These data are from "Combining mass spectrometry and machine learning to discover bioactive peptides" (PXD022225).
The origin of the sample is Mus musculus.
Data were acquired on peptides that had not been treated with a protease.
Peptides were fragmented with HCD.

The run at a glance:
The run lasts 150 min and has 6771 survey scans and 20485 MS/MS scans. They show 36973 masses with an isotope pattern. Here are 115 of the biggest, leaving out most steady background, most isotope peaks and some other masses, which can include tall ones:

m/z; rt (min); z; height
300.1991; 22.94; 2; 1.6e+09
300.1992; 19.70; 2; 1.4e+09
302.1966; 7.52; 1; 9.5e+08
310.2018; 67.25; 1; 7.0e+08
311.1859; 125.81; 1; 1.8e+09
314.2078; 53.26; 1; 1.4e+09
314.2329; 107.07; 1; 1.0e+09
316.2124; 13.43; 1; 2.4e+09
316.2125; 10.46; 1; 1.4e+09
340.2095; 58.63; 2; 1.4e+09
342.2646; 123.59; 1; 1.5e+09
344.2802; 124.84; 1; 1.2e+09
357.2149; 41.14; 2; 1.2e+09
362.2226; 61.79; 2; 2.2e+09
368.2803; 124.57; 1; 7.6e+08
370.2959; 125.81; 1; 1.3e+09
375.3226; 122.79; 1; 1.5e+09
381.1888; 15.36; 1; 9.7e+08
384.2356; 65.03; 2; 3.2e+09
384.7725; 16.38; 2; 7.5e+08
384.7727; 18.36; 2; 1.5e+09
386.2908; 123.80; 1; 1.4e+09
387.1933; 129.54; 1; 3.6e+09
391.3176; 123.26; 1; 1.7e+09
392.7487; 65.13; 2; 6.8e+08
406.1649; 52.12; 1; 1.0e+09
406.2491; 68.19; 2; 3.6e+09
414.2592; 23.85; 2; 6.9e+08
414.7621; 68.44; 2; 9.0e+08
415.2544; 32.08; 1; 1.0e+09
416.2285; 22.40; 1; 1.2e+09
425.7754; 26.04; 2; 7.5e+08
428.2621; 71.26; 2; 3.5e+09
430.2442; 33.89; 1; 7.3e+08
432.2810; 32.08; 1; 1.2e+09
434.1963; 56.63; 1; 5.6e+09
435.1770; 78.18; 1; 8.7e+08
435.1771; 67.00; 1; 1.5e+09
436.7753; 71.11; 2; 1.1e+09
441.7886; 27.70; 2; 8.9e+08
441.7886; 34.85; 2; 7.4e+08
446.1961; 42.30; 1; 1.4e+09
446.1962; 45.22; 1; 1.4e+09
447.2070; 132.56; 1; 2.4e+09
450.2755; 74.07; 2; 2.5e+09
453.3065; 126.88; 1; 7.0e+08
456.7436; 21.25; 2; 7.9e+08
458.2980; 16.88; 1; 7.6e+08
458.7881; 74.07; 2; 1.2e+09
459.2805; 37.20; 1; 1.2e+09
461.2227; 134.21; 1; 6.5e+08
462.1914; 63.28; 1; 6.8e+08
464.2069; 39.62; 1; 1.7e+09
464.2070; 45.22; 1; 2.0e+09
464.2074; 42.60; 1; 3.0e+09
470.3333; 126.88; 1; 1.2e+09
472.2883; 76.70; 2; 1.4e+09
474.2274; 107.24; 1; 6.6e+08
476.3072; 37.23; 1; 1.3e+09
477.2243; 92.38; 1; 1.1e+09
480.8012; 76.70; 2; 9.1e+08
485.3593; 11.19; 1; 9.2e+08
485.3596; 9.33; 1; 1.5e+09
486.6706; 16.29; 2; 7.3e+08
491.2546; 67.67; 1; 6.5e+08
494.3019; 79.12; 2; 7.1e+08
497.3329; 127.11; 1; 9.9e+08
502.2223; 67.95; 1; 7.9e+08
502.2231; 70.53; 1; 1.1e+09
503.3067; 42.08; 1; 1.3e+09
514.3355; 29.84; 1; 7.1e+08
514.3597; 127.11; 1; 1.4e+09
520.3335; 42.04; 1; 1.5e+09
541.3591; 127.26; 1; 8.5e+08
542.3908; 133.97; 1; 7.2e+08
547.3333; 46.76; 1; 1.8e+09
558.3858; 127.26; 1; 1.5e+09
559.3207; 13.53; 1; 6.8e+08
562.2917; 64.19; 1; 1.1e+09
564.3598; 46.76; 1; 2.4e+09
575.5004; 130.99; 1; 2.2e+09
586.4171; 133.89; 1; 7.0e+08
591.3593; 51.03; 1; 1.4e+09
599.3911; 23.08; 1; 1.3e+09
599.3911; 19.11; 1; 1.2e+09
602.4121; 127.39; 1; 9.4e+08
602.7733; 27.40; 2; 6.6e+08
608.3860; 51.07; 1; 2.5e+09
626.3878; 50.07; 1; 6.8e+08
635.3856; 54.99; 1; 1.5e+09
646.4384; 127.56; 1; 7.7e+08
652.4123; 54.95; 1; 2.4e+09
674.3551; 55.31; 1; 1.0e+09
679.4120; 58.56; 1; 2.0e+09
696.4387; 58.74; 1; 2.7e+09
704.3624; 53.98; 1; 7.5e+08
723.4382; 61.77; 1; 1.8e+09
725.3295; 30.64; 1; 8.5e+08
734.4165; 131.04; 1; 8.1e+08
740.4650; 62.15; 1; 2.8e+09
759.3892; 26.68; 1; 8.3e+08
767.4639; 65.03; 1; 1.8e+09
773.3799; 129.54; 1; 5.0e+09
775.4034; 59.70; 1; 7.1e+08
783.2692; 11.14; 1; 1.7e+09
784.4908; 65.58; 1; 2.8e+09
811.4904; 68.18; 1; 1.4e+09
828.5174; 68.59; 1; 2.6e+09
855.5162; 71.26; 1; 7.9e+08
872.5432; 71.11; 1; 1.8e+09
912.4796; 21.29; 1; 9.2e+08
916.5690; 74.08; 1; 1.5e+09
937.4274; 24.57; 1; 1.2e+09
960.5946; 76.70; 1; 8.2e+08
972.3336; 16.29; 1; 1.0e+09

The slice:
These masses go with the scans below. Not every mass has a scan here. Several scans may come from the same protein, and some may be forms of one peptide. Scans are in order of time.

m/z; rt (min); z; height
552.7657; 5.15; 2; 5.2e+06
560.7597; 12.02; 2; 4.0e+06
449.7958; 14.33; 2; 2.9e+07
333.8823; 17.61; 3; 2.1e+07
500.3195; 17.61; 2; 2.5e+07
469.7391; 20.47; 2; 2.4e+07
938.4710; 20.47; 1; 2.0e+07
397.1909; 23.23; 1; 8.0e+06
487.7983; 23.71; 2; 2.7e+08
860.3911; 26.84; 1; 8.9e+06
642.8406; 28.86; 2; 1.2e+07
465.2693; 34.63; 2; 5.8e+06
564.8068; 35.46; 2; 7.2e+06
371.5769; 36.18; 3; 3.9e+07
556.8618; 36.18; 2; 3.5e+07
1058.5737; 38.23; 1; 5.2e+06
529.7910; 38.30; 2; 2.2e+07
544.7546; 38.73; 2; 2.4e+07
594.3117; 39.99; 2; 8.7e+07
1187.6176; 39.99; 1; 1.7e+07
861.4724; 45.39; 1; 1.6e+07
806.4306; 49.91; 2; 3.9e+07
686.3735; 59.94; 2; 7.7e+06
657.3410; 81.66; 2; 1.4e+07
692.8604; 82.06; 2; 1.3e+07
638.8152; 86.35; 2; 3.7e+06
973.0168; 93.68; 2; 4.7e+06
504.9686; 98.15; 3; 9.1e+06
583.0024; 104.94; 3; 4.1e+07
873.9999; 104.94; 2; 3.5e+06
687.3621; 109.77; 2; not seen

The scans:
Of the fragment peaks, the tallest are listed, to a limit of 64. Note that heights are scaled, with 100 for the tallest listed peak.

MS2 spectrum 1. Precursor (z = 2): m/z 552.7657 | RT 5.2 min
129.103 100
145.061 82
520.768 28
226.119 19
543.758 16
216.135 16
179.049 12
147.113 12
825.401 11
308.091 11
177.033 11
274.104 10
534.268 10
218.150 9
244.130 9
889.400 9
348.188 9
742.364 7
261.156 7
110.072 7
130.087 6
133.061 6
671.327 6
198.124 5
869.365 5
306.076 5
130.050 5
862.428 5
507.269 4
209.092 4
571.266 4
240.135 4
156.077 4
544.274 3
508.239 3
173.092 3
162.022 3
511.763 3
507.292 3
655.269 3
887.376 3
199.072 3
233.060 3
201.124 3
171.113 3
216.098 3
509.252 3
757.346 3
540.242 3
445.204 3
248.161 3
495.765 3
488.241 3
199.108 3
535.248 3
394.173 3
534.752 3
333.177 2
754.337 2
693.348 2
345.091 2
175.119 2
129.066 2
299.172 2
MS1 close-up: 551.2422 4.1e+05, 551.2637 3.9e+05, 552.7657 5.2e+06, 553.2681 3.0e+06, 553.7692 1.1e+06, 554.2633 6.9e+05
Peaks accounted for: nothing assigned
Top hit: no reliable match

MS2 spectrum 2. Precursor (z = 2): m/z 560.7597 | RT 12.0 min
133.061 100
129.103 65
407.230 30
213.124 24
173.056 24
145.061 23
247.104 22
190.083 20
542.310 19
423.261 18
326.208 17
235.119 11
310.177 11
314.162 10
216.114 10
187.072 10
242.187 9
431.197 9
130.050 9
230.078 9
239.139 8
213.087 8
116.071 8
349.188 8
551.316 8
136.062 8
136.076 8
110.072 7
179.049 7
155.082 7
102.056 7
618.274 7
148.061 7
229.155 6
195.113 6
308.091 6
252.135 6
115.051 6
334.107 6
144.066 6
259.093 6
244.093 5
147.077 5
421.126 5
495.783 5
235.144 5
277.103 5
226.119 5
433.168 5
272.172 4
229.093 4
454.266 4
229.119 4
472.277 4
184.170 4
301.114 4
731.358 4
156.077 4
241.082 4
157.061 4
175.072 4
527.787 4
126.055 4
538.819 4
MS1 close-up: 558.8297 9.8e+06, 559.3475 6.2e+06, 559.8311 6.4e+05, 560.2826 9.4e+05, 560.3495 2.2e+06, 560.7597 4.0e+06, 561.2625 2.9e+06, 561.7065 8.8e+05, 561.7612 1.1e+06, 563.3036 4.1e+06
Peaks accounted for: 133.061 -> y1 +N | 190.083 -> y2 +G | 247.104 -> y3 +G | 433.168 -> y5 +GE | 144.066 -> b1 +[Acetyl]-T | 472.277 -> b4 +LKS | 115.051 -> y1-H2O | 173.056 -> y2-NH3 | 229.093 -> y3-H2O | 230.078 -> y3-NH3 | 239.139 -> b2-H2O | 454.266 -> b4-H2O | 116.071 -> a1 | 229.155 -> a2 | 244.093 -> int. GEG | 301.114 -> int. GEGG | 102.056 -> E immonium
Top hit: [Acetyl]-TLKSSEGEGGN (firm)
Source protein: 55 kDa erythrocyte membrane protein (Mpp1, P70290)

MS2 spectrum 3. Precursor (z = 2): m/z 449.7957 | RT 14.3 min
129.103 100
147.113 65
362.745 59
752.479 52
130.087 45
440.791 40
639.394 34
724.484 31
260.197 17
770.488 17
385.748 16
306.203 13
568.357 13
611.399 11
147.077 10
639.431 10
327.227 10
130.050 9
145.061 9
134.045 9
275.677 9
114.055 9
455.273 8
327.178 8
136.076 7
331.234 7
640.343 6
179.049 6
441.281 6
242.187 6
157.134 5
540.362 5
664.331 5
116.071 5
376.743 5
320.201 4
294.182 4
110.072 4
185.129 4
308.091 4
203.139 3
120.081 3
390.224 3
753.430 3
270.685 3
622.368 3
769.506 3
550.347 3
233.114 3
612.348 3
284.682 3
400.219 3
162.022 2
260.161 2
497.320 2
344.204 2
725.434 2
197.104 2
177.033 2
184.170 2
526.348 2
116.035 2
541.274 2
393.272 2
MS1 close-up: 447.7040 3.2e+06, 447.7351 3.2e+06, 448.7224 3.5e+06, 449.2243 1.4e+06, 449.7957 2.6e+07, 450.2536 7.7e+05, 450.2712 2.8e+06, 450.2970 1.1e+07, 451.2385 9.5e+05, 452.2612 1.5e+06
Peaks accounted for: 147.113 -> y1 +K | 260.197 -> y2 +L | 331.234 -> y3 +A | 393.272 -> y7^2+ | 114.055 -> b1 +[Acetyl]-A | 327.178 -> b3 +GR | 455.273 -> b4 +K | 568.357 -> b5 +L | 284.682 -> b5^2+ | 639.394 -> b6 +A | 320.201 -> b6^2+ | 752.479 -> b7 +L | 376.743 -> b7^2+ | 129.103 -> y1-H2O | 130.087 -> y1-NH3 | 242.187 -> y2-H2O | 550.347 -> b5-H2O | 275.677 -> b5-H2O^2+ | 622.368 -> b6-NH3 | 540.362 -> a5 | 611.399 -> a6 | 724.484 -> a7 | 440.791 -> parent-H2O^2+ | 441.281 -> parent-NH3^2+ | 157.134 -> int. LA-CO | 185.129 -> int. LA
Top hit: [Acetyl]-AGRKLALK (firm)
Source protein: ATP synthase peripheral stalk subunit d, mitochondrial (Atp5pd, Q9DCX2)

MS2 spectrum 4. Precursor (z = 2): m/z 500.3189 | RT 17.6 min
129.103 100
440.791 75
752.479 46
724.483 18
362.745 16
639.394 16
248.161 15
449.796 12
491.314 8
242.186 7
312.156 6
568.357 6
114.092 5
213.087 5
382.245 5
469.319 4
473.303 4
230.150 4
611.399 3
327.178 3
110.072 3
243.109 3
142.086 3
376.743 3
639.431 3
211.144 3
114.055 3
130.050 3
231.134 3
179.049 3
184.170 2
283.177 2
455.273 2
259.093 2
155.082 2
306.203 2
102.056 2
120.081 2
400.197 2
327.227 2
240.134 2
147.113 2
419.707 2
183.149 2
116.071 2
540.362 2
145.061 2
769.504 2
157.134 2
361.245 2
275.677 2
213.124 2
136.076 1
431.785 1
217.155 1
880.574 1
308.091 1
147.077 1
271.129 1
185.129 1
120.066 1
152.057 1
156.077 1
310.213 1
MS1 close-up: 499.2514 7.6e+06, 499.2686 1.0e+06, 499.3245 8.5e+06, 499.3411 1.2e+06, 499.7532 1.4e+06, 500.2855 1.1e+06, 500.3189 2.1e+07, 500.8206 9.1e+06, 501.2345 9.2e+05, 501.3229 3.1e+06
Relative to scan 3, the neutral mass is about 101.05 Da heavier. Shared peaks include that scan's b1, b3, b4, b5, b6, b7 and b7^2+. Shifted by that mass: that scan's y1 to 248.161 (y2 here), y2 to 361.245 (y3 here).
Peaks accounted for: 120.066 -> y1 +T | 248.161 -> y2 +K | 361.245 -> y3 +L | 114.055 -> b1 +[Acetyl]-A | 327.178 -> b3 +GR | 455.273 -> b4 +K | 568.357 -> b5 +L | 639.394 -> b6 +A | 752.479 -> b7 +L | 376.743 -> b7^2+ | 880.574 -> b8 +K | 440.791 -> b8^2+ | 102.056 -> y1-H2O | 230.150 -> y2-H2O | 231.134 -> y2-NH3 | 275.677 -> b5-H2O^2+ | 431.785 -> b8-H2O^2+ | 540.362 -> a5 | 611.399 -> a6 | 724.483 -> a7 | 491.314 -> parent-H2O^2+ | 157.134 -> int. LA-CO | 185.129 -> int. LA | 242.186 -> int. KL
Top hit: [Acetyl]-AGRKLALKT (firm)
Source protein: ATP synthase peripheral stalk subunit d, mitochondrial (Atp5pd, Q9DCX2)

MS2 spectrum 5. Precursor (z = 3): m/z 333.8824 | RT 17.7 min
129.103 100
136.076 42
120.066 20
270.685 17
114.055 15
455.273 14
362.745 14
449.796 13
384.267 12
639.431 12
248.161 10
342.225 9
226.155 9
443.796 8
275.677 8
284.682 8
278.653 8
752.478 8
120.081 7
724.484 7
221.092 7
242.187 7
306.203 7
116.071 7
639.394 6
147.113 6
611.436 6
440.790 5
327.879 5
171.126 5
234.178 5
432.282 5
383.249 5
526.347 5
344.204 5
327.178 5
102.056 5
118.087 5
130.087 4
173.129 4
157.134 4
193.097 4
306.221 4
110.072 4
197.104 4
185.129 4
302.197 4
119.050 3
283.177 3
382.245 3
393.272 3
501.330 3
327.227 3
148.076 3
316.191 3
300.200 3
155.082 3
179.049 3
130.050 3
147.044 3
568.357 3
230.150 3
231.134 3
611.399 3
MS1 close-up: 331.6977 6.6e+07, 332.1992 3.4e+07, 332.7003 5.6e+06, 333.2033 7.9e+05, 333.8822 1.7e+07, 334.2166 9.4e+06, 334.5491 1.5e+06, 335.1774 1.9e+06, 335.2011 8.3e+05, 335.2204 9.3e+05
The same neutral mass as scan 4, in a different charge state and at about the same time. The peaks in common include scan 4's b3, b4, b5, b6, b7, b8^2+, y1 and y2.
Peaks accounted for: 120.066 -> y1 +T | 248.161 -> y2 +K | 432.282 -> y4 +AL | 443.796 -> y8^2+ | 114.055 -> b1 +[Acetyl]-A | 327.178 -> b3 +GR | 455.273 -> b4 +K | 568.357 -> b5 +L | 284.682 -> b5^2+ | 639.394 -> b6 +A | 752.478 -> b7 +L | 440.790 -> b8^2+ +K | 102.056 -> y1-H2O | 230.150 -> y2-H2O | 231.134 -> y2-NH3 | 116.071 -> y2-NH3^2+ | 275.677 -> b5-H2O^2+ | 611.399 -> a6 | 724.484 -> a7 | 327.879 -> parent-H2O^3+ | 342.225 -> int. GRK
Top hit: [Acetyl]-AGRKLALKT (firm)
Source protein: ATP synthase peripheral stalk subunit d, mitochondrial (Atp5pd, Q9DCX2)

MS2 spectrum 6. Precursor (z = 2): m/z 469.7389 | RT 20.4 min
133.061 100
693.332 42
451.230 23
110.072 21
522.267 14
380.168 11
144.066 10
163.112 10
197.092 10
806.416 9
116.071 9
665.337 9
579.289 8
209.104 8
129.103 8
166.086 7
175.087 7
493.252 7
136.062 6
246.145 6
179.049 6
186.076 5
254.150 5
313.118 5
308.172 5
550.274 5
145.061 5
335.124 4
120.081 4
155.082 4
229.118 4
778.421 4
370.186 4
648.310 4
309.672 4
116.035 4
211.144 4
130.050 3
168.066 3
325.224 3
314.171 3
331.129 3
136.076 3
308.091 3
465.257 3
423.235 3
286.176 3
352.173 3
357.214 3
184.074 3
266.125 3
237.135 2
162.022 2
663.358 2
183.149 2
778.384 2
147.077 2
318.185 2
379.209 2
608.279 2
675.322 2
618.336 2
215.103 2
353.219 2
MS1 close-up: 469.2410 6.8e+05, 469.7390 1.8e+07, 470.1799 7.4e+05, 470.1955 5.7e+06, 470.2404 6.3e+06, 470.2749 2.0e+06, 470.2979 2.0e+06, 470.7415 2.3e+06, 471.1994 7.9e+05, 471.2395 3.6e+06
Peaks accounted for: 133.061 -> y1 +N | 246.145 -> y2 +I | 144.066 -> b1 +[Acetyl]-T | 215.103 -> b2 +A | 314.171 -> b3 +V | 451.230 -> b4 +H | 522.267 -> b5 +A | 579.289 -> b6 +G | 693.332 -> b7 +N | 806.416 -> b8 +I | 116.035 -> y1-NH3 | 229.118 -> y2-NH3 | 608.279 -> y6-NH3 | 778.384 -> y8-NH3 | 197.092 -> b2-H2O | 675.322 -> b7-H2O | 116.071 -> a1 | 286.176 -> a3 | 423.235 -> a4 | 665.337 -> a7 | 778.421 -> a8 | 209.104 -> int. HA | 237.135 -> int. VH | 266.125 -> int. HAG | 308.172 -> int. AVH | 379.209 -> int. AVHA | 380.168 -> int. HAGN | 110.072 -> H immonium
Top hit: [Acetyl]-TAVHAGNIN (firm)
Source protein: Catenin alpha-1 (Ctnna1, P26231)

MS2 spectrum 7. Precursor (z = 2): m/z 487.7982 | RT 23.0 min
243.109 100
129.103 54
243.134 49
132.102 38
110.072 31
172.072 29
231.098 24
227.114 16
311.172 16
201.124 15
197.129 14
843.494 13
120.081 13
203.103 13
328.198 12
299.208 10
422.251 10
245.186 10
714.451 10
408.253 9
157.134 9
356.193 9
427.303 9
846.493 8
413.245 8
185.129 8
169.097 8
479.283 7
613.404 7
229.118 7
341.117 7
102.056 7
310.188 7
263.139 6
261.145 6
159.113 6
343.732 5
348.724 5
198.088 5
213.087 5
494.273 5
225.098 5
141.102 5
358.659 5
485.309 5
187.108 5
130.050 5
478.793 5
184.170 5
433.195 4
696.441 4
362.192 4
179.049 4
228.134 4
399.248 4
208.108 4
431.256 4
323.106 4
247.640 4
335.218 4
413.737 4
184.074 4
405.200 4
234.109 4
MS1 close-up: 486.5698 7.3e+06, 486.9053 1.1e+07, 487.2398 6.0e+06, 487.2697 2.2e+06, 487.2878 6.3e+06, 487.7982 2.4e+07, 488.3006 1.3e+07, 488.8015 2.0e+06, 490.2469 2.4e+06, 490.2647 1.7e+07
Peaks accounted for: nothing assigned
Top hit: none found
A peptide near this m/z would explain some peaks: KGIKSVTEL (2+), giving 132.102 -> y1 | 261.145 -> y2 | 299.208 -> b3 | 362.192 -> y3 | 427.303 -> b4 | 613.404 -> b6 | 714.451 -> b7 | 843.494 -> b8 | 846.493 -> y8

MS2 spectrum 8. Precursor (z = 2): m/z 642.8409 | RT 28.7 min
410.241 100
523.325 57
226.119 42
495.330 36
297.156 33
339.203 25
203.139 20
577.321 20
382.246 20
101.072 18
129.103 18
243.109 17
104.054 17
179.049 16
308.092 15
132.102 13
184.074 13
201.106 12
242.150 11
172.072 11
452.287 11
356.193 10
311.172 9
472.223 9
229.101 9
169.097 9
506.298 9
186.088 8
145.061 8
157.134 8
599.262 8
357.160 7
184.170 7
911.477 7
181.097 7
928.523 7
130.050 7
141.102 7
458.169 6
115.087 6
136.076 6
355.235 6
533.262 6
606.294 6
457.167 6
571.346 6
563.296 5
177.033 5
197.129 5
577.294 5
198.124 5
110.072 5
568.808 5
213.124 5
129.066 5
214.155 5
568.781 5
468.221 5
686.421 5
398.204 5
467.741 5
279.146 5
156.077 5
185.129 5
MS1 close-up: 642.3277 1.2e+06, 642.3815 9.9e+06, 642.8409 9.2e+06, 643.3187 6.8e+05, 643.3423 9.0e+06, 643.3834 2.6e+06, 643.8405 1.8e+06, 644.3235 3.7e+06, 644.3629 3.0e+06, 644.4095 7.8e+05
Peaks accounted for: 132.102 -> y1 +L | 203.139 -> y2 +A | 686.421 -> y7 | 928.523 -> y9 +NQ | 577.321 -> y11^2+ +PQ | 229.101 -> b2 +MP | 357.160 -> b3 +Q | 599.262 -> b5 +NQ | 911.477 -> b8 +KAI | 577.294 -> b11^2+ +GNA | 185.129 -> y2-H2O | 356.193 -> y4-H2O | 568.808 -> y11-NH3^2+ | 533.262 -> b10-NH3^2+ | 568.781 -> b11-NH3^2+ | 201.106 -> a2 | 101.072 -> Q immonium | 104.054 -> M immonium
Top hit: MPQNQKAIGNAL (firm)
Source protein: ATP synthase peripheral stalk subunit d, mitochondrial (Atp5pd, Q9DCX2)

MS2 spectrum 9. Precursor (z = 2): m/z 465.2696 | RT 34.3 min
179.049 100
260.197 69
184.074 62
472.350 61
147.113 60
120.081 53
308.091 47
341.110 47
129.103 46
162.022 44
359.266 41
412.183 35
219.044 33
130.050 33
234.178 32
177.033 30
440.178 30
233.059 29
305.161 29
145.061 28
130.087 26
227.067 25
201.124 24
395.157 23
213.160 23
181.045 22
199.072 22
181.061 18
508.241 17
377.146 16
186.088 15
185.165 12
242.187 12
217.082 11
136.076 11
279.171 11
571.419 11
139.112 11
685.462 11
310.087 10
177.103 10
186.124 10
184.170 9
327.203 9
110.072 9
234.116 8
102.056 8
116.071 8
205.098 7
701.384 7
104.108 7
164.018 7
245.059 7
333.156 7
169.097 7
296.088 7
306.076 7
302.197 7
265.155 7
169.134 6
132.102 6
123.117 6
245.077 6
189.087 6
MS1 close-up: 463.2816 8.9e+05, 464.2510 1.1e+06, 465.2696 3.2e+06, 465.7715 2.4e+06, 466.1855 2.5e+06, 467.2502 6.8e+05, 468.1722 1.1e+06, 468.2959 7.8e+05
Peaks accounted for: 147.113 -> y1 +K | 260.197 -> y2 +L | 359.266 -> y3 +V | 472.350 -> y4 +L | 571.419 -> y5 +V | 685.462 -> y6 +N | 245.077 -> b2 +ED | 129.103 -> y1-H2O | 130.087 -> y1-NH3 | 242.187 -> y2-H2O | 227.067 -> b2-H2O | 341.110 -> b3-H2O | 440.178 -> b4-H2O | 102.056 -> a1 | 217.082 -> a2 | 327.203 -> int. NVL
Top hit: EDNVLVLK (firm)
Source protein: Protein disulfide-isomerase (P4hb, P09103)

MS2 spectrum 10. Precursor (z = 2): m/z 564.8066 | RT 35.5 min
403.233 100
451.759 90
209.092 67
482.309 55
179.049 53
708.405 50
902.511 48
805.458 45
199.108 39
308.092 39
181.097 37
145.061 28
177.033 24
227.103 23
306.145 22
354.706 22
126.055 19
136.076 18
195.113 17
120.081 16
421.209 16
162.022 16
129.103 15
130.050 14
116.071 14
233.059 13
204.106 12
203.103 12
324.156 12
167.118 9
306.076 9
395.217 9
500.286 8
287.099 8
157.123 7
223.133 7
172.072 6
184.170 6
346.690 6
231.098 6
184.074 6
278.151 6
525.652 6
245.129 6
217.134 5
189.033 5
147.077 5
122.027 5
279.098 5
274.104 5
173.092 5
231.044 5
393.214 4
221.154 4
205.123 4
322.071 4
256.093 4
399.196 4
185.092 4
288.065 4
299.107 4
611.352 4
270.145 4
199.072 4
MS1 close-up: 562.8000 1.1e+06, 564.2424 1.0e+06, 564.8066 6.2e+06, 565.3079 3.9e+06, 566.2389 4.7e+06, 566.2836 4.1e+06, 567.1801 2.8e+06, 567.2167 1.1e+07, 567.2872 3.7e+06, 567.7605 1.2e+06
Peaks accounted for: 482.309 -> y4 | 611.352 -> y5 +E | 708.405 -> y6 +P | 354.706 -> y6^2+ | 805.458 -> y7 +P | 403.233 -> y7^2+ | 902.511 -> y8 +P | 451.759 -> y8^2+ | 500.286 -> y9^2+ +P | 227.103 -> b2 +EP | 324.156 -> b3 +P | 421.209 -> b4 +P | 209.092 -> b2-H2O | 306.145 -> b3-H2O | 199.108 -> a2 | 393.214 -> a4 | 167.118 -> int. PP-CO | 195.113 -> int. PP
Top hit: EPPPPEPPRI (firm)
Source protein: CD99 antigen-like protein 2 (Cd99l2, Q8BIF0)

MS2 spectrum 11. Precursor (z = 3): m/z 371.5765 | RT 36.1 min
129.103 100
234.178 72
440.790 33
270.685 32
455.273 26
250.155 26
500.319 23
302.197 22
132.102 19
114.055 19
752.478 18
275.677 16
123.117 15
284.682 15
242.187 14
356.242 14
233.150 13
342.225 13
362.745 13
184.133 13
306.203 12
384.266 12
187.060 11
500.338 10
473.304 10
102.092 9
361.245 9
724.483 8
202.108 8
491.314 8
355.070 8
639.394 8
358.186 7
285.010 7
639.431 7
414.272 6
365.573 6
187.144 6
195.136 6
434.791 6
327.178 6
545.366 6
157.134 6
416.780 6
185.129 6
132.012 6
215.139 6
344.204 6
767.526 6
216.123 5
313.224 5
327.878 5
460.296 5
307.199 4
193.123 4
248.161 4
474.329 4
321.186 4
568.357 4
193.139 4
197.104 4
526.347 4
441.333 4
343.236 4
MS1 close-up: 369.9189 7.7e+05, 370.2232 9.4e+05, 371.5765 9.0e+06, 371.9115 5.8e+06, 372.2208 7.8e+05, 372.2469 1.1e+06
Against scan 5, this peptide measures about 113.08 Da heavier. The peaks in common include that scan's b1, b3, b4, b5, b5^2+, b6, b7 and b8^2+. Shifted by that mass, divided by the ion's charge: scan 5's y1 to 233.150 (y2 here), y2 to 361.245 (y3 here), y4 to 545.366 (y5 here), y8^2+ to 500.338 (y9^2+ here).
Peaks accounted for: 132.102 -> y1 +I | 233.150 -> y2 +T | 361.245 -> y3 +K | 474.329 -> y4 +L | 545.366 -> y5 +A | 500.338 -> y9^2+ | 114.055 -> b1 +[Acetyl]-A | 327.178 -> b3 +GR | 455.273 -> b4 +K | 568.357 -> b5 +L | 284.682 -> b5^2+ | 639.394 -> b6 +A | 752.478 -> b7 +L | 440.790 -> b8^2+ +K | 491.314 -> b9^2+ +T | 215.139 -> y2-H2O | 343.236 -> y3-H2O | 275.677 -> b5-H2O^2+ | 724.483 -> a7 | 365.573 -> parent-H2O^3+ | 313.224 -> int. KLA | 342.225 -> int. GRK | 414.272 -> int. ALKT
Top hit: [Acetyl]-AGRKLALKTI (firm)
Source protein: ATP synthase peripheral stalk subunit d, mitochondrial (Atp5pd, Q9DCX2)

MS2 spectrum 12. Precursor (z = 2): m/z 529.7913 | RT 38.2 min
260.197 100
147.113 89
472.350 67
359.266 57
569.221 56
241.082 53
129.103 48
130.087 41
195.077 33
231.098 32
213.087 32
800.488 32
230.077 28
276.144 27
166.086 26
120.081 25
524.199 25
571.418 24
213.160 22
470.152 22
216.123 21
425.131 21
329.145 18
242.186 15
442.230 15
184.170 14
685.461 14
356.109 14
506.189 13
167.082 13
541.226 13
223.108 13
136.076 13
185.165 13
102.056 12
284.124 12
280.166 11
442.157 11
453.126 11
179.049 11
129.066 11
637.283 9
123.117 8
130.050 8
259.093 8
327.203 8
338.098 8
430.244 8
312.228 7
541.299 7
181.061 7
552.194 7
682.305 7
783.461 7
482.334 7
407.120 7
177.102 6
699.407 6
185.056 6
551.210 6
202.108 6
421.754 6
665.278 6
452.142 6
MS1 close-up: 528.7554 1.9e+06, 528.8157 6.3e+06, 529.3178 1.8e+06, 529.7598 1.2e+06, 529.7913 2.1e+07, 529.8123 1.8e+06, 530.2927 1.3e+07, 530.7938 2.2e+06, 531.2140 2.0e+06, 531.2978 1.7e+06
Compared with scan 9, the neutral mass is about 129.04 Da heavier. The peaks in common include scan 9's y1, y2, y3, y4, y5 and y6.
Peaks accounted for: 147.113 -> y1 +K | 260.197 -> y2 +L | 359.266 -> y3 +V | 472.350 -> y4 +L | 571.418 -> y5 +V | 685.461 -> y6 +N | 800.488 -> y7 +D | 259.093 -> b2 +EE | 129.103 -> y1-H2O | 130.087 -> y1-NH3 | 242.186 -> y2-H2O | 783.461 -> y7-NH3 | 241.082 -> b2-H2O | 356.109 -> b3-H2O | 470.152 -> b4-H2O | 569.221 -> b5-H2O | 682.305 -> b6-H2O | 102.056 -> a1 | 231.098 -> a2 | 185.165 -> int. VL-CO | 213.160 -> int. VL | 230.077 -> int. DN | 312.228 -> int. VLV | 327.203 -> int. NVL | 329.145 -> int. DNV | 442.230 -> int. DNVL
Top hit: EEDNVLVLK (firm)
Source protein: Protein disulfide-isomerase (P4hb, P09103)

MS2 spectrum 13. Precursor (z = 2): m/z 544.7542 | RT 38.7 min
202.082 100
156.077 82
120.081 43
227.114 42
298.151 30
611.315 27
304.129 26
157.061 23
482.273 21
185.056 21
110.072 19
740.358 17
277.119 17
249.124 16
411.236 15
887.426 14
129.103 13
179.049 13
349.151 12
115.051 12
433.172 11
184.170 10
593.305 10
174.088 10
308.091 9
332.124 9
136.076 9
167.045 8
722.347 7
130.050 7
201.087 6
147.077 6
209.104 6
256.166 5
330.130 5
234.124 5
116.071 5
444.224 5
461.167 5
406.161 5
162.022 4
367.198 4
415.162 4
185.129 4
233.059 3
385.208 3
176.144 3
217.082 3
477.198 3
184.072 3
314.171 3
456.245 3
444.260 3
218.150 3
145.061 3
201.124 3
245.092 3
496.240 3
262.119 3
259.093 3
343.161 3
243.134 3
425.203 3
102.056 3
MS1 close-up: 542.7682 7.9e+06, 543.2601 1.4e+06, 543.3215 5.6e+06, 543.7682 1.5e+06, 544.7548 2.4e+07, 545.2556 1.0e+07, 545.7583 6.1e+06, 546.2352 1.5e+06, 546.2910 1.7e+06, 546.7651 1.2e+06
Peaks accounted for: 156.077 -> y1 +H | 227.114 -> y2 +A | 298.151 -> y3 +A | 411.236 -> y4 +L | 482.273 -> y5 +A | 611.315 -> y6 +E | 740.358 -> y7 +E | 887.426 -> y8 +F | 202.082 -> b2 +SN | 349.151 -> b3 +F | 209.104 -> y2-H2O | 593.305 -> y6-H2O | 722.347 -> y7-H2O | 184.072 -> b2-H2O | 185.056 -> b2-NH3 | 332.124 -> b3-NH3 | 461.167 -> b4-NH3 | 174.088 -> a2 | 185.129 -> int. AL | 201.087 -> int. EA | 234.124 -> int. NF-CO | 249.124 -> int. FE-CO | 256.166 -> int. ALA | 259.093 -> int. EE | 262.119 -> int. NF | 277.119 -> int. FE | 314.171 -> int. EAL | 330.130 -> int. EEA | 385.208 -> int. EALA | 406.161 -> int. FEE | 477.198 -> int. FEEA | 102.056 -> E immonium | 110.072 -> H immonium | 120.081 -> F immonium
Top hit: SNFEEALAAH (firm)
Source protein: Protein disulfide-isomerase (P4hb, P09103)

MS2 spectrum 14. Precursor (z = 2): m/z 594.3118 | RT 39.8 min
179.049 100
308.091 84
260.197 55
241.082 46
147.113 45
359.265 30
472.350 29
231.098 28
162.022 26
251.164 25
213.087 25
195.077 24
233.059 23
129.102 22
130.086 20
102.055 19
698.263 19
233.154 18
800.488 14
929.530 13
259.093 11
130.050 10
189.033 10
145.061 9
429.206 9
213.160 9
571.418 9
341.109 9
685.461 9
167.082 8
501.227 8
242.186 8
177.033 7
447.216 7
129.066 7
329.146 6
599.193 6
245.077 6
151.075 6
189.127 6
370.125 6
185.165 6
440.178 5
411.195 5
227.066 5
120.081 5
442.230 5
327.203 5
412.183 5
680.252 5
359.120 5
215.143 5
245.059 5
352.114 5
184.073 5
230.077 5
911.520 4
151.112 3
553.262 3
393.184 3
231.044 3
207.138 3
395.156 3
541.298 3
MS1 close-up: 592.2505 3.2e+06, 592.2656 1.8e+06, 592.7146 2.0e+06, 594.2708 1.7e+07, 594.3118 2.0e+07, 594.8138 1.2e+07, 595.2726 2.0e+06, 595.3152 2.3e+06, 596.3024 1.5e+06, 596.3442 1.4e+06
Against scan 12, the neutral mass is about 129.04 Da heavier. Shared peaks include that scan's b2, y1, y2, y3, y4, y5, y6 and y7.
Peaks accounted for: 147.113 -> y1 +K | 260.197 -> y2 +L | 359.265 -> y3 +V | 472.350 -> y4 +L | 571.418 -> y5 +V | 685.461 -> y6 +N | 800.488 -> y7 +D | 929.530 -> y8 +E | 259.093 -> b2 +EE | 129.102 -> y1-H2O | 130.086 -> y1-NH3 | 242.186 -> y2-H2O | 911.520 -> y8-H2O | 241.082 -> b2-H2O | 370.125 -> b3-H2O | 599.193 -> b5-H2O | 698.263 -> b6-H2O | 102.055 -> a1 | 231.098 -> a2 | 327.203 -> int. NVL | 329.146 -> int. DNV | 341.109 -> int. EDN-H2O | 359.120 -> int. EDN | 442.230 -> int. DNVL
Top hit: EEEDNVLVLK (firm)
Source protein: Protein disulfide-isomerase (P4hb, P09103)

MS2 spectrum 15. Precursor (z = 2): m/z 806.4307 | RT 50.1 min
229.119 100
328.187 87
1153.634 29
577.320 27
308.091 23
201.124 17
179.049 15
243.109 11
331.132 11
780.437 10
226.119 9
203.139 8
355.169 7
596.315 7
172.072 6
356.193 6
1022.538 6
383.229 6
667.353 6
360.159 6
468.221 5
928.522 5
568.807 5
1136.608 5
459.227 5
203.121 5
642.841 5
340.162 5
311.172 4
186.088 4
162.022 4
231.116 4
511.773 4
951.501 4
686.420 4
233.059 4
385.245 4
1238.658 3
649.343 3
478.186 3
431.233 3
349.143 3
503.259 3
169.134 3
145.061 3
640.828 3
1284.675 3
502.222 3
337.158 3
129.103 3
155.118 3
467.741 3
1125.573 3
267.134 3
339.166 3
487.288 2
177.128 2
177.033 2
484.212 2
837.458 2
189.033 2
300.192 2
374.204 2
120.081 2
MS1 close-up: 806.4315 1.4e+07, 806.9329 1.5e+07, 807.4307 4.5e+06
Against scan 8, the neutral mass is about 327.18 Da heavier. Recurring here: scan 8's y2, y7, y9 and y11^2+. Moved by the same mass: scan 8's b8 to 1238.658 (b11 here).
Peaks accounted for: 203.139 -> y2 +AL | 374.204 -> y4 +GN | 487.288 -> y5 +I | 686.420 -> y7 +KA | 928.522 -> y9 +NQ | 1153.634 -> y11 +PQ | 577.320 -> y11^2+ | 1284.675 -> y12 +M | 642.841 -> y12^2+ | 229.119 -> b2 +VE | 328.187 -> b3 +V | 459.227 -> b4 +M | 1125.573 -> b10 | 1238.658 -> b11 +I | 356.193 -> y4-H2O | 1136.608 -> y11-NH3 | 568.807 -> y11-NH3^2+ | 201.124 -> a2 | 300.192 -> a3 | 431.233 -> a4 | 172.072 -> int. GN | 186.088 -> int. NA | 203.121 -> int. VM-CO | 226.119 -> int. PQ | 231.116 -> int. VM | 243.109 -> int. QN | 340.162 -> int. PQN | 360.159 -> int. EVM | 468.221 -> int. PQNQ | 596.315 -> int. PQNQK | 667.353 -> int. PQNQKA
Top hit: VEVMPQNQKAIGNAL (firm)
Source protein: ATP synthase peripheral stalk subunit d, mitochondrial (Atp5pd, Q9DCX2)

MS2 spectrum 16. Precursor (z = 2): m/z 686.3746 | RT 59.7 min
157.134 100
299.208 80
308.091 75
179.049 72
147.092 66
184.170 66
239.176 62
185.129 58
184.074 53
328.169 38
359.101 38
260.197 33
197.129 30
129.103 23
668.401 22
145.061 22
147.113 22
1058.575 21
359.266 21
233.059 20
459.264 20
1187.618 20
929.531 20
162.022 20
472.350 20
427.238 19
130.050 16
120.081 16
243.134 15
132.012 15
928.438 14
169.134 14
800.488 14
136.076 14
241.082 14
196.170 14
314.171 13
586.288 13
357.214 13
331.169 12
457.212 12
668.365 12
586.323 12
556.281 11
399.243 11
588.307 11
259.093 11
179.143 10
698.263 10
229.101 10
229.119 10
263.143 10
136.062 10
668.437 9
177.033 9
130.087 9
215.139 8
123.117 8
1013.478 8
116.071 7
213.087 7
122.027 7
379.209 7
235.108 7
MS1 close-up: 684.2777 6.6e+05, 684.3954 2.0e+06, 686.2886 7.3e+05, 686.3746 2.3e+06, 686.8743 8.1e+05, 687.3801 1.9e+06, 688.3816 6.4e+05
Compared with scan 14, this peptide measures about 184.13 Da heavier. Shared peaks include that scan's y1, y2, y3, y4, y7 and y8.
Peaks accounted for: 147.113 -> y1 +K | 260.197 -> y2 +L | 359.266 -> y3 +V | 472.350 -> y4 +L | 800.488 -> y7 +DNV | 929.531 -> y8 +E | 1058.575 -> y9 +E | 1187.618 -> y10 +E | 185.129 -> b2 +AL | 314.171 -> b3 +E | 1013.478 -> b9 | 129.103 -> y1-H2O | 130.087 -> y1-NH3 | 668.437 -> y6-NH3 | 157.134 -> a2
Top hit: ALEEEDNVLVLK (firm)
Source protein: Protein disulfide-isomerase (P4hb, P09103)

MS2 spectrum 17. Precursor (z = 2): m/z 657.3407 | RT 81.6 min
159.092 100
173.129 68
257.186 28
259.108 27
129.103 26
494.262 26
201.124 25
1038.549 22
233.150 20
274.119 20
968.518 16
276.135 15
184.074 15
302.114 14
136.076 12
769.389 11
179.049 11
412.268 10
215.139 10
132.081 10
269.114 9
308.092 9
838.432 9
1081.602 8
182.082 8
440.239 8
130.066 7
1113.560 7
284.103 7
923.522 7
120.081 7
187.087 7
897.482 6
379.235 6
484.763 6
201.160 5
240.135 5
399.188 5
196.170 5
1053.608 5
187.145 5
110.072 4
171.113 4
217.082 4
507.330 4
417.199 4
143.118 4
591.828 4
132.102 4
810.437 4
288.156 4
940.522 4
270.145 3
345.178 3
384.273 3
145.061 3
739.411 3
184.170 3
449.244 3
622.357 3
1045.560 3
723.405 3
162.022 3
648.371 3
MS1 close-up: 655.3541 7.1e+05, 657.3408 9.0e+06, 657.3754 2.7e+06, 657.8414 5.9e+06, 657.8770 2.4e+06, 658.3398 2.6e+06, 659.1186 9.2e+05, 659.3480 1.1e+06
Peaks accounted for: 276.135 -> y2 +WA | 769.389 -> y7 | 897.482 -> y8 +K | 449.244 -> y8^2+ | 1113.560 -> y10 +SE | 201.124 -> b2 +SL | 288.156 -> b3 +S | 417.199 -> b4 +E | 810.437 -> b8 | 923.522 -> b9 +I | 1038.549 -> b10 +D | 440.239 -> y8-H2O^2+ | 270.145 -> b3-H2O | 399.188 -> b4-H2O | 173.129 -> a2 | 217.082 -> int. SE | 274.119 -> int. DW-CO | 302.114 -> int. DW | 345.178 -> int. SEK | 379.235 -> int. PPAI | 494.262 -> int. PPAID | 159.092 -> W immonium
Top hit: SLSEKPPAIDWA (firm)
Source protein: ATP synthase peripheral stalk subunit d, mitochondrial (Atp5pd, Q9DCX2)

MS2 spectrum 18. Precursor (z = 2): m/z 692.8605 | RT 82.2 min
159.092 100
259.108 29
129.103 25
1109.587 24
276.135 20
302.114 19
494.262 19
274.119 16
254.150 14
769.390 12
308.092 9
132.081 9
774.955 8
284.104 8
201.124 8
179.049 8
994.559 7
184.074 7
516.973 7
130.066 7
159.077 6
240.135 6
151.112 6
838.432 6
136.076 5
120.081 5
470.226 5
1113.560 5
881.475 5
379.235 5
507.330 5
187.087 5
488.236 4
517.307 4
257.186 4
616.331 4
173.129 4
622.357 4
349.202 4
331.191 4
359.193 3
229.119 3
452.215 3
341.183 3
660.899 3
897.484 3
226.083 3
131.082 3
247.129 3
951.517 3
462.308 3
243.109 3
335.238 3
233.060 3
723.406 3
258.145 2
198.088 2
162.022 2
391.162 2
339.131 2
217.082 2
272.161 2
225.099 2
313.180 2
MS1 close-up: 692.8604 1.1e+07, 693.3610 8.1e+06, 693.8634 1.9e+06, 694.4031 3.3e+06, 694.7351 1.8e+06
Relative to scan 17, the neutral mass is about 71.04 Da heavier. Recurring here: that scan's y2, y7, y8 and y10. Moved by the same mass: scan 17's b2 to 272.161 (b3 here), b3 to 359.193 (b4 here), b4 to 488.236 (b5 here), b8 to 881.475 (b9 here), b9 to 994.559 (b10 here).
Peaks accounted for: 276.135 -> y2 +WA | 391.162 -> y3 +D | 769.390 -> y7 | 897.484 -> y8 +K | 1113.560 -> y10 +SE | 159.077 -> b2 +AS | 272.161 -> b3 +L | 359.193 -> b4 +S | 488.236 -> b5 +E | 616.331 -> b6 +K | 881.475 -> b9 +PPA | 994.559 -> b10 +I | 1109.587 -> b11 +D | 254.150 -> b3-H2O | 341.183 -> b4-H2O | 470.226 -> b5-H2O | 131.082 -> a2 | 173.129 -> int. SL-CO | 201.124 -> int. SL | 217.082 -> int. SE | 229.119 -> int. ID | 240.135 -> int. EK-H2O | 258.145 -> int. EK | 274.119 -> int. DW-CO | 302.114 -> int. DW | 379.235 -> int. PPAI | 494.262 -> int. PPAID | 159.092 -> W immonium
Top hit: ASLSEKPPAIDWA (firm)
Source protein: ATP synthase peripheral stalk subunit d, mitochondrial (Atp5pd, Q9DCX2)

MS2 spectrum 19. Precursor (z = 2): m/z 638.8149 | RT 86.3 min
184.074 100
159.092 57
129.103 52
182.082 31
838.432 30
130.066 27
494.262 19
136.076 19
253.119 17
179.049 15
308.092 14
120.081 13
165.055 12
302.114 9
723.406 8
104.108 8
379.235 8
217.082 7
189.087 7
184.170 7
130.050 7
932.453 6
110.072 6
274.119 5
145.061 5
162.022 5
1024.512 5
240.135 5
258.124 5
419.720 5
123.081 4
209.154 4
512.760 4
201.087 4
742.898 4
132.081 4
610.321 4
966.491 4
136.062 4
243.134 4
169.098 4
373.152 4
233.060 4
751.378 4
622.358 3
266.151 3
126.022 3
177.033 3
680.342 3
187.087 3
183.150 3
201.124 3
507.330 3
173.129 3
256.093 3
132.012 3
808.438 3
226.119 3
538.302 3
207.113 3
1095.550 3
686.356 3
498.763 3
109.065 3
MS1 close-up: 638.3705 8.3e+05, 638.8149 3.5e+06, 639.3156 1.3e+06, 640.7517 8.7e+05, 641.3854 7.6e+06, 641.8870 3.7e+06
Peaks accounted for: 182.082 -> y1 +Y | 253.119 -> y2 +A | 932.453 -> y8 | 217.082 -> b2 +SE | 610.321 -> b6 | 723.406 -> b7 +I | 838.432 -> b8 +D | 419.720 -> b8^2+ | 1024.512 -> b9 +W | 512.760 -> b9^2+ | 1095.550 -> b10 +A | 189.087 -> a2 | 266.151 -> int. PPA | 373.152 -> int. DWA | 379.235 -> int. PPAI | 494.262 -> int. PPAID | 680.342 -> int. PPAIDW | 136.076 -> Y immonium | 159.092 -> W immonium
Top hit: SEKPPAIDWAY (firm)
Source protein: ATP synthase peripheral stalk subunit d, mitochondrial (Atp5pd, Q9DCX2)

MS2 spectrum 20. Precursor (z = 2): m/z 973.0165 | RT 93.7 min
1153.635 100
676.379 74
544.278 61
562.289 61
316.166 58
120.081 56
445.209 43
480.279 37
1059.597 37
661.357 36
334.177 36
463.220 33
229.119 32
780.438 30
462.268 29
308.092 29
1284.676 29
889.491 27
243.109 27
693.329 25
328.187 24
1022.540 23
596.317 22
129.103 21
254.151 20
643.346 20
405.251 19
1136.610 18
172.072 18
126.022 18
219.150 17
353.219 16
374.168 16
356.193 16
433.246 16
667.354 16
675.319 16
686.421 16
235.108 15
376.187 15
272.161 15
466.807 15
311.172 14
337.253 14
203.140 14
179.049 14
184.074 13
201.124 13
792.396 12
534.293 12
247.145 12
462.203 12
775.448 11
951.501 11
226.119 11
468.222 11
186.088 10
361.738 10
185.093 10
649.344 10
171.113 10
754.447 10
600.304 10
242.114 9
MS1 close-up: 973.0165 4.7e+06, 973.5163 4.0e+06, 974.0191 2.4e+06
Against scan 15, this peptide measures about 333.17 Da heavier. The peaks in common include that scan's y2, y7, y11 and y12. Shifted by that mass: scan 15's b2 to 562.289 (b5 here), b3 to 661.357 (b6 here), b4 to 792.396 (b7 here).
Peaks accounted for: 203.140 -> y2 +AL | 686.421 -> y7 | 1153.635 -> y11 | 1284.676 -> y12 +M | 334.177 -> b3 +VSF | 433.246 -> b4 +V | 562.289 -> b5 +E | 661.357 -> b6 +V | 792.396 -> b7 +M | 356.193 -> y4-H2O | 1136.610 -> y11-NH3 | 316.166 -> b3-H2O | 544.278 -> b5-H2O | 643.346 -> b6-H2O | 405.251 -> a4 | 534.293 -> a5 | 243.109 -> int. GNA | 328.187 -> int. VEV | 376.187 -> int. FVE | 463.220 -> int. SFVE | 468.222 -> int. PQNQ | 596.317 -> int. PQNQK | 667.354 -> int. PQNQKA | 120.081 -> F immonium
Top hit: VSFVEVMPQNQKAIGNAL (good)
Source protein: ATP synthase peripheral stalk subunit d, mitochondrial (Atp5pd, Q9DCX2)

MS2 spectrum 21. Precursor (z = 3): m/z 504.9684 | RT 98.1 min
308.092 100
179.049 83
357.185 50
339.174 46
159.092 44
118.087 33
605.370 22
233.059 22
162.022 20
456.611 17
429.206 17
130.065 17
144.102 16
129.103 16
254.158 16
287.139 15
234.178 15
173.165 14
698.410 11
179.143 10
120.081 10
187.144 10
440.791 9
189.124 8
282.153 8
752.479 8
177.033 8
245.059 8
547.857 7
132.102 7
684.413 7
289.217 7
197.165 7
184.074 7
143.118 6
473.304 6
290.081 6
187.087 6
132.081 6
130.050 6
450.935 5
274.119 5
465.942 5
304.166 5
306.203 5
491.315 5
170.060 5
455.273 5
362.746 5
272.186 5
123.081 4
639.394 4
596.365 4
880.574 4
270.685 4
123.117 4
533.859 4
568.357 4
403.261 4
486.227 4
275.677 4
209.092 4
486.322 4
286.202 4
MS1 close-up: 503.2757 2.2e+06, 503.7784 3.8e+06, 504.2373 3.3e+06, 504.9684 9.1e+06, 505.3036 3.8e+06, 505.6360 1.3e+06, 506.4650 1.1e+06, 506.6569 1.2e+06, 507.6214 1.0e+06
Compared with scan 11, this peptide measures about 400.18 Da heavier. The peaks in common include that scan's b4, b5, b6, b7, b8^2+ and b9^2+.
Peaks accounted for: 118.087 -> y1 +V | 304.166 -> y2 +W | 455.273 -> b4 | 568.357 -> b5 +L | 639.394 -> b6 +A | 752.479 -> b7 +L | 880.574 -> b8 +K | 440.791 -> b8^2+ | 491.315 -> b9^2+ +T | 547.857 -> b10^2+ +I | 605.370 -> b11^2+ +D | 698.410 -> b12^2+ +W | 275.677 -> b5-H2O^2+ | 596.365 -> b11-H2O^2+ | 159.092 -> W immonium
Top hit: [Acetyl]-AGRKLALKTIDWV (firm)
Source protein: ATP synthase peripheral stalk subunit d, mitochondrial (Atp5pd, Q9DCX2)

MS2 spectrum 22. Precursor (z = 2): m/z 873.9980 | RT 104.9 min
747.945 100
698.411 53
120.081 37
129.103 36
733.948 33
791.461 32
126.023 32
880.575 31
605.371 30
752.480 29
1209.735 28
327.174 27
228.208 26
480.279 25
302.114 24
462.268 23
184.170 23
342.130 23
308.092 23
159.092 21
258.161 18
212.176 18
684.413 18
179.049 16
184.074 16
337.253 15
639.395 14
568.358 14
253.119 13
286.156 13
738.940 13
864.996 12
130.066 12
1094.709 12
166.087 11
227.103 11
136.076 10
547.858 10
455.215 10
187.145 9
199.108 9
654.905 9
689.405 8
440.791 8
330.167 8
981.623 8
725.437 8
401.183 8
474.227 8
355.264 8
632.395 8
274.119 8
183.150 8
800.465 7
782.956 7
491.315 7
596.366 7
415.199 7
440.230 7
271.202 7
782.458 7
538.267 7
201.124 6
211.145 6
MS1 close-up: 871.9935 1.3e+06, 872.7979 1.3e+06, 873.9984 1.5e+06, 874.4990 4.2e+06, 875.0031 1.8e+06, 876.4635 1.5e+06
Against scan 21, the neutral mass is about 234.10 Da heavier. Recurring here: that scan's b6, b7, b8, b8^2+, b9^2+, b10^2+, b11^2+ and b12^2+. Shifted by that mass: that scan's y2 to 538.267 (y4 here).
Peaks accounted for: 166.087 -> y1 +F | 253.119 -> y2 +S | 538.267 -> y4 +WV | 568.358 -> b5 | 639.395 -> b6 +A | 752.480 -> b7 +L | 880.575 -> b8 +K | 440.791 -> b8^2+ | 981.623 -> b9 +T | 491.315 -> b9^2+ | 1094.709 -> b10 +I | 547.858 -> b10^2+ | 1209.735 -> b11 +D | 605.371 -> b11^2+ | 698.411 -> b12^2+ +W | 747.945 -> b13^2+ +V | 791.461 -> b14^2+ +S | 596.366 -> b11-H2O^2+ | 689.405 -> b12-H2O^2+ | 738.940 -> b13-H2O^2+ | 782.458 -> b14-H2O^2+ | 864.996 -> parent-H2O^2+ | 258.161 -> int. WV-CO | 274.119 -> int. DW-CO | 286.156 -> int. WV | 302.114 -> int. DW | 330.167 -> int. TID | 401.183 -> int. DWV | 415.199 -> int. IDW | 120.081 -> F immonium | 159.092 -> W immonium | 782.956 -> b14-H2O^2+ 13C
Top hit: [Acetyl]-AGRKLALKTIDWVSF (firm)
Source protein: ATP synthase peripheral stalk subunit d, mitochondrial (Atp5pd, Q9DCX2)

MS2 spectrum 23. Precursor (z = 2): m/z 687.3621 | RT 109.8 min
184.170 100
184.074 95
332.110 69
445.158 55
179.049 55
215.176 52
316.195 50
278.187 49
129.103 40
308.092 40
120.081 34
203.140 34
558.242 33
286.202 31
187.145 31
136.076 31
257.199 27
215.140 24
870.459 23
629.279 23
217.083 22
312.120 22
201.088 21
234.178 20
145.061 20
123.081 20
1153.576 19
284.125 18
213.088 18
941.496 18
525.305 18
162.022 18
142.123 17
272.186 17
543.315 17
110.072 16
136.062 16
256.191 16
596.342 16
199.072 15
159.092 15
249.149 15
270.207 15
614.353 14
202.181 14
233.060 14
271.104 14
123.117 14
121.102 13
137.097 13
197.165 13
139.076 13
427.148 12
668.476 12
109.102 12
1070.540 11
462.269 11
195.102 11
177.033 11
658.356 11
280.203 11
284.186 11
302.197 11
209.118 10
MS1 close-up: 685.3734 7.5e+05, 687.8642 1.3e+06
Peaks accounted for: 203.140 -> y2 +LA | 201.088 -> b2 +[Acetyl]-AS | 445.158 -> b4 +ED | 558.242 -> b5 +I | 629.279 -> b6 +A | 870.459 -> b8 +KL | 941.496 -> b9 +A | 1070.540 -> b10 +E | 312.120 -> b3-H2O | 427.148 -> b4-H2O | 1153.576 -> b11-H2O
Top hit: [Acetyl]-ASEDIAKLAETLA (firm)
Source protein: Ran GTPase-activating protein 1 (Rangap1, P46061)

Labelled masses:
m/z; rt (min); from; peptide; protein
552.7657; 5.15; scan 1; not assigned; -
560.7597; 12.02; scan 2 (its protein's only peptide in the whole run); [Acetyl]-TLKSSEGEGGN; Mpp1 (rests on one peptide)
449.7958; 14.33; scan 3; [Acetyl]-AGRKLALK; Atp5pd
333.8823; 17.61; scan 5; [Acetyl]-AGRKLALKT; Atp5pd
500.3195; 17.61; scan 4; [Acetyl]-AGRKLALKT; Atp5pd
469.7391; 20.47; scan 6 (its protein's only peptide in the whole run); [Acetyl]-TAVHAGNIN; Ctnna1 (rests on one peptide)
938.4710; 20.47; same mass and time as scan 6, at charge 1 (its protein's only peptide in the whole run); [Acetyl]-TAVHAGNIN; Ctnna1 (rests on one peptide)
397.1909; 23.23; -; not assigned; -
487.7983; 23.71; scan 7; not assigned; -
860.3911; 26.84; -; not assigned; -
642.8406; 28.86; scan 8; MPQNQKAIGNAL; Atp5pd
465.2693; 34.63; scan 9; EDNVLVLK; P4hb
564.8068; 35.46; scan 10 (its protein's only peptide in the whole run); EPPPPEPPRI; Cd99l2 (rests on one peptide)
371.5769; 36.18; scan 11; [Acetyl]-AGRKLALKTI; Atp5pd
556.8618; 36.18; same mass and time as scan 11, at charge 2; [Acetyl]-AGRKLALKTI; Atp5pd
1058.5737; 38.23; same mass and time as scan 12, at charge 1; EEDNVLVLK; P4hb
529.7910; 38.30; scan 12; EEDNVLVLK; P4hb
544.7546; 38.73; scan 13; SNFEEALAAH; P4hb
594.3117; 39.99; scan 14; EEEDNVLVLK; P4hb
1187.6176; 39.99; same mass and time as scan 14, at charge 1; EEEDNVLVLK; P4hb
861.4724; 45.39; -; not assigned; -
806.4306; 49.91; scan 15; VEVMPQNQKAIGNAL; Atp5pd
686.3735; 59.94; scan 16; ALEEEDNVLVLK; P4hb
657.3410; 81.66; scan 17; SLSEKPPAIDWA; Atp5pd
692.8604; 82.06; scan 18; ASLSEKPPAIDWA; Atp5pd
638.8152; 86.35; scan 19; SEKPPAIDWAY; Atp5pd
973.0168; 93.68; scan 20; VSFVEVMPQNQKAIGNAL; Atp5pd
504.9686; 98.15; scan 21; [Acetyl]-AGRKLALKTIDWV; Atp5pd
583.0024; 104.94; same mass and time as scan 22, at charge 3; [Acetyl]-AGRKLALKTIDWVSF; Atp5pd
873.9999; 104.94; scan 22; [Acetyl]-AGRKLALKTIDWVSF; Atp5pd
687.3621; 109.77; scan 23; [Acetyl]-ASEDIAKLAETLA; Rangap1

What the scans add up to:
- Scans 3, 4, 5, 8, 11, 15, 17, 18, 19, 20, 21 and 22: 11 peptides of ATP synthase peripheral stalk subunit d, mitochondrial (Atp5pd, Q9DCX2). These scans cover residues 2-31 and 43-56 of its 161 residues.
- Scans 9, 12, 13, 14 and 16: 5 peptides of Protein disulfide-isomerase (P4hb, P09103). These scans cover residues 21-32 and 34-43 of its 509 residues.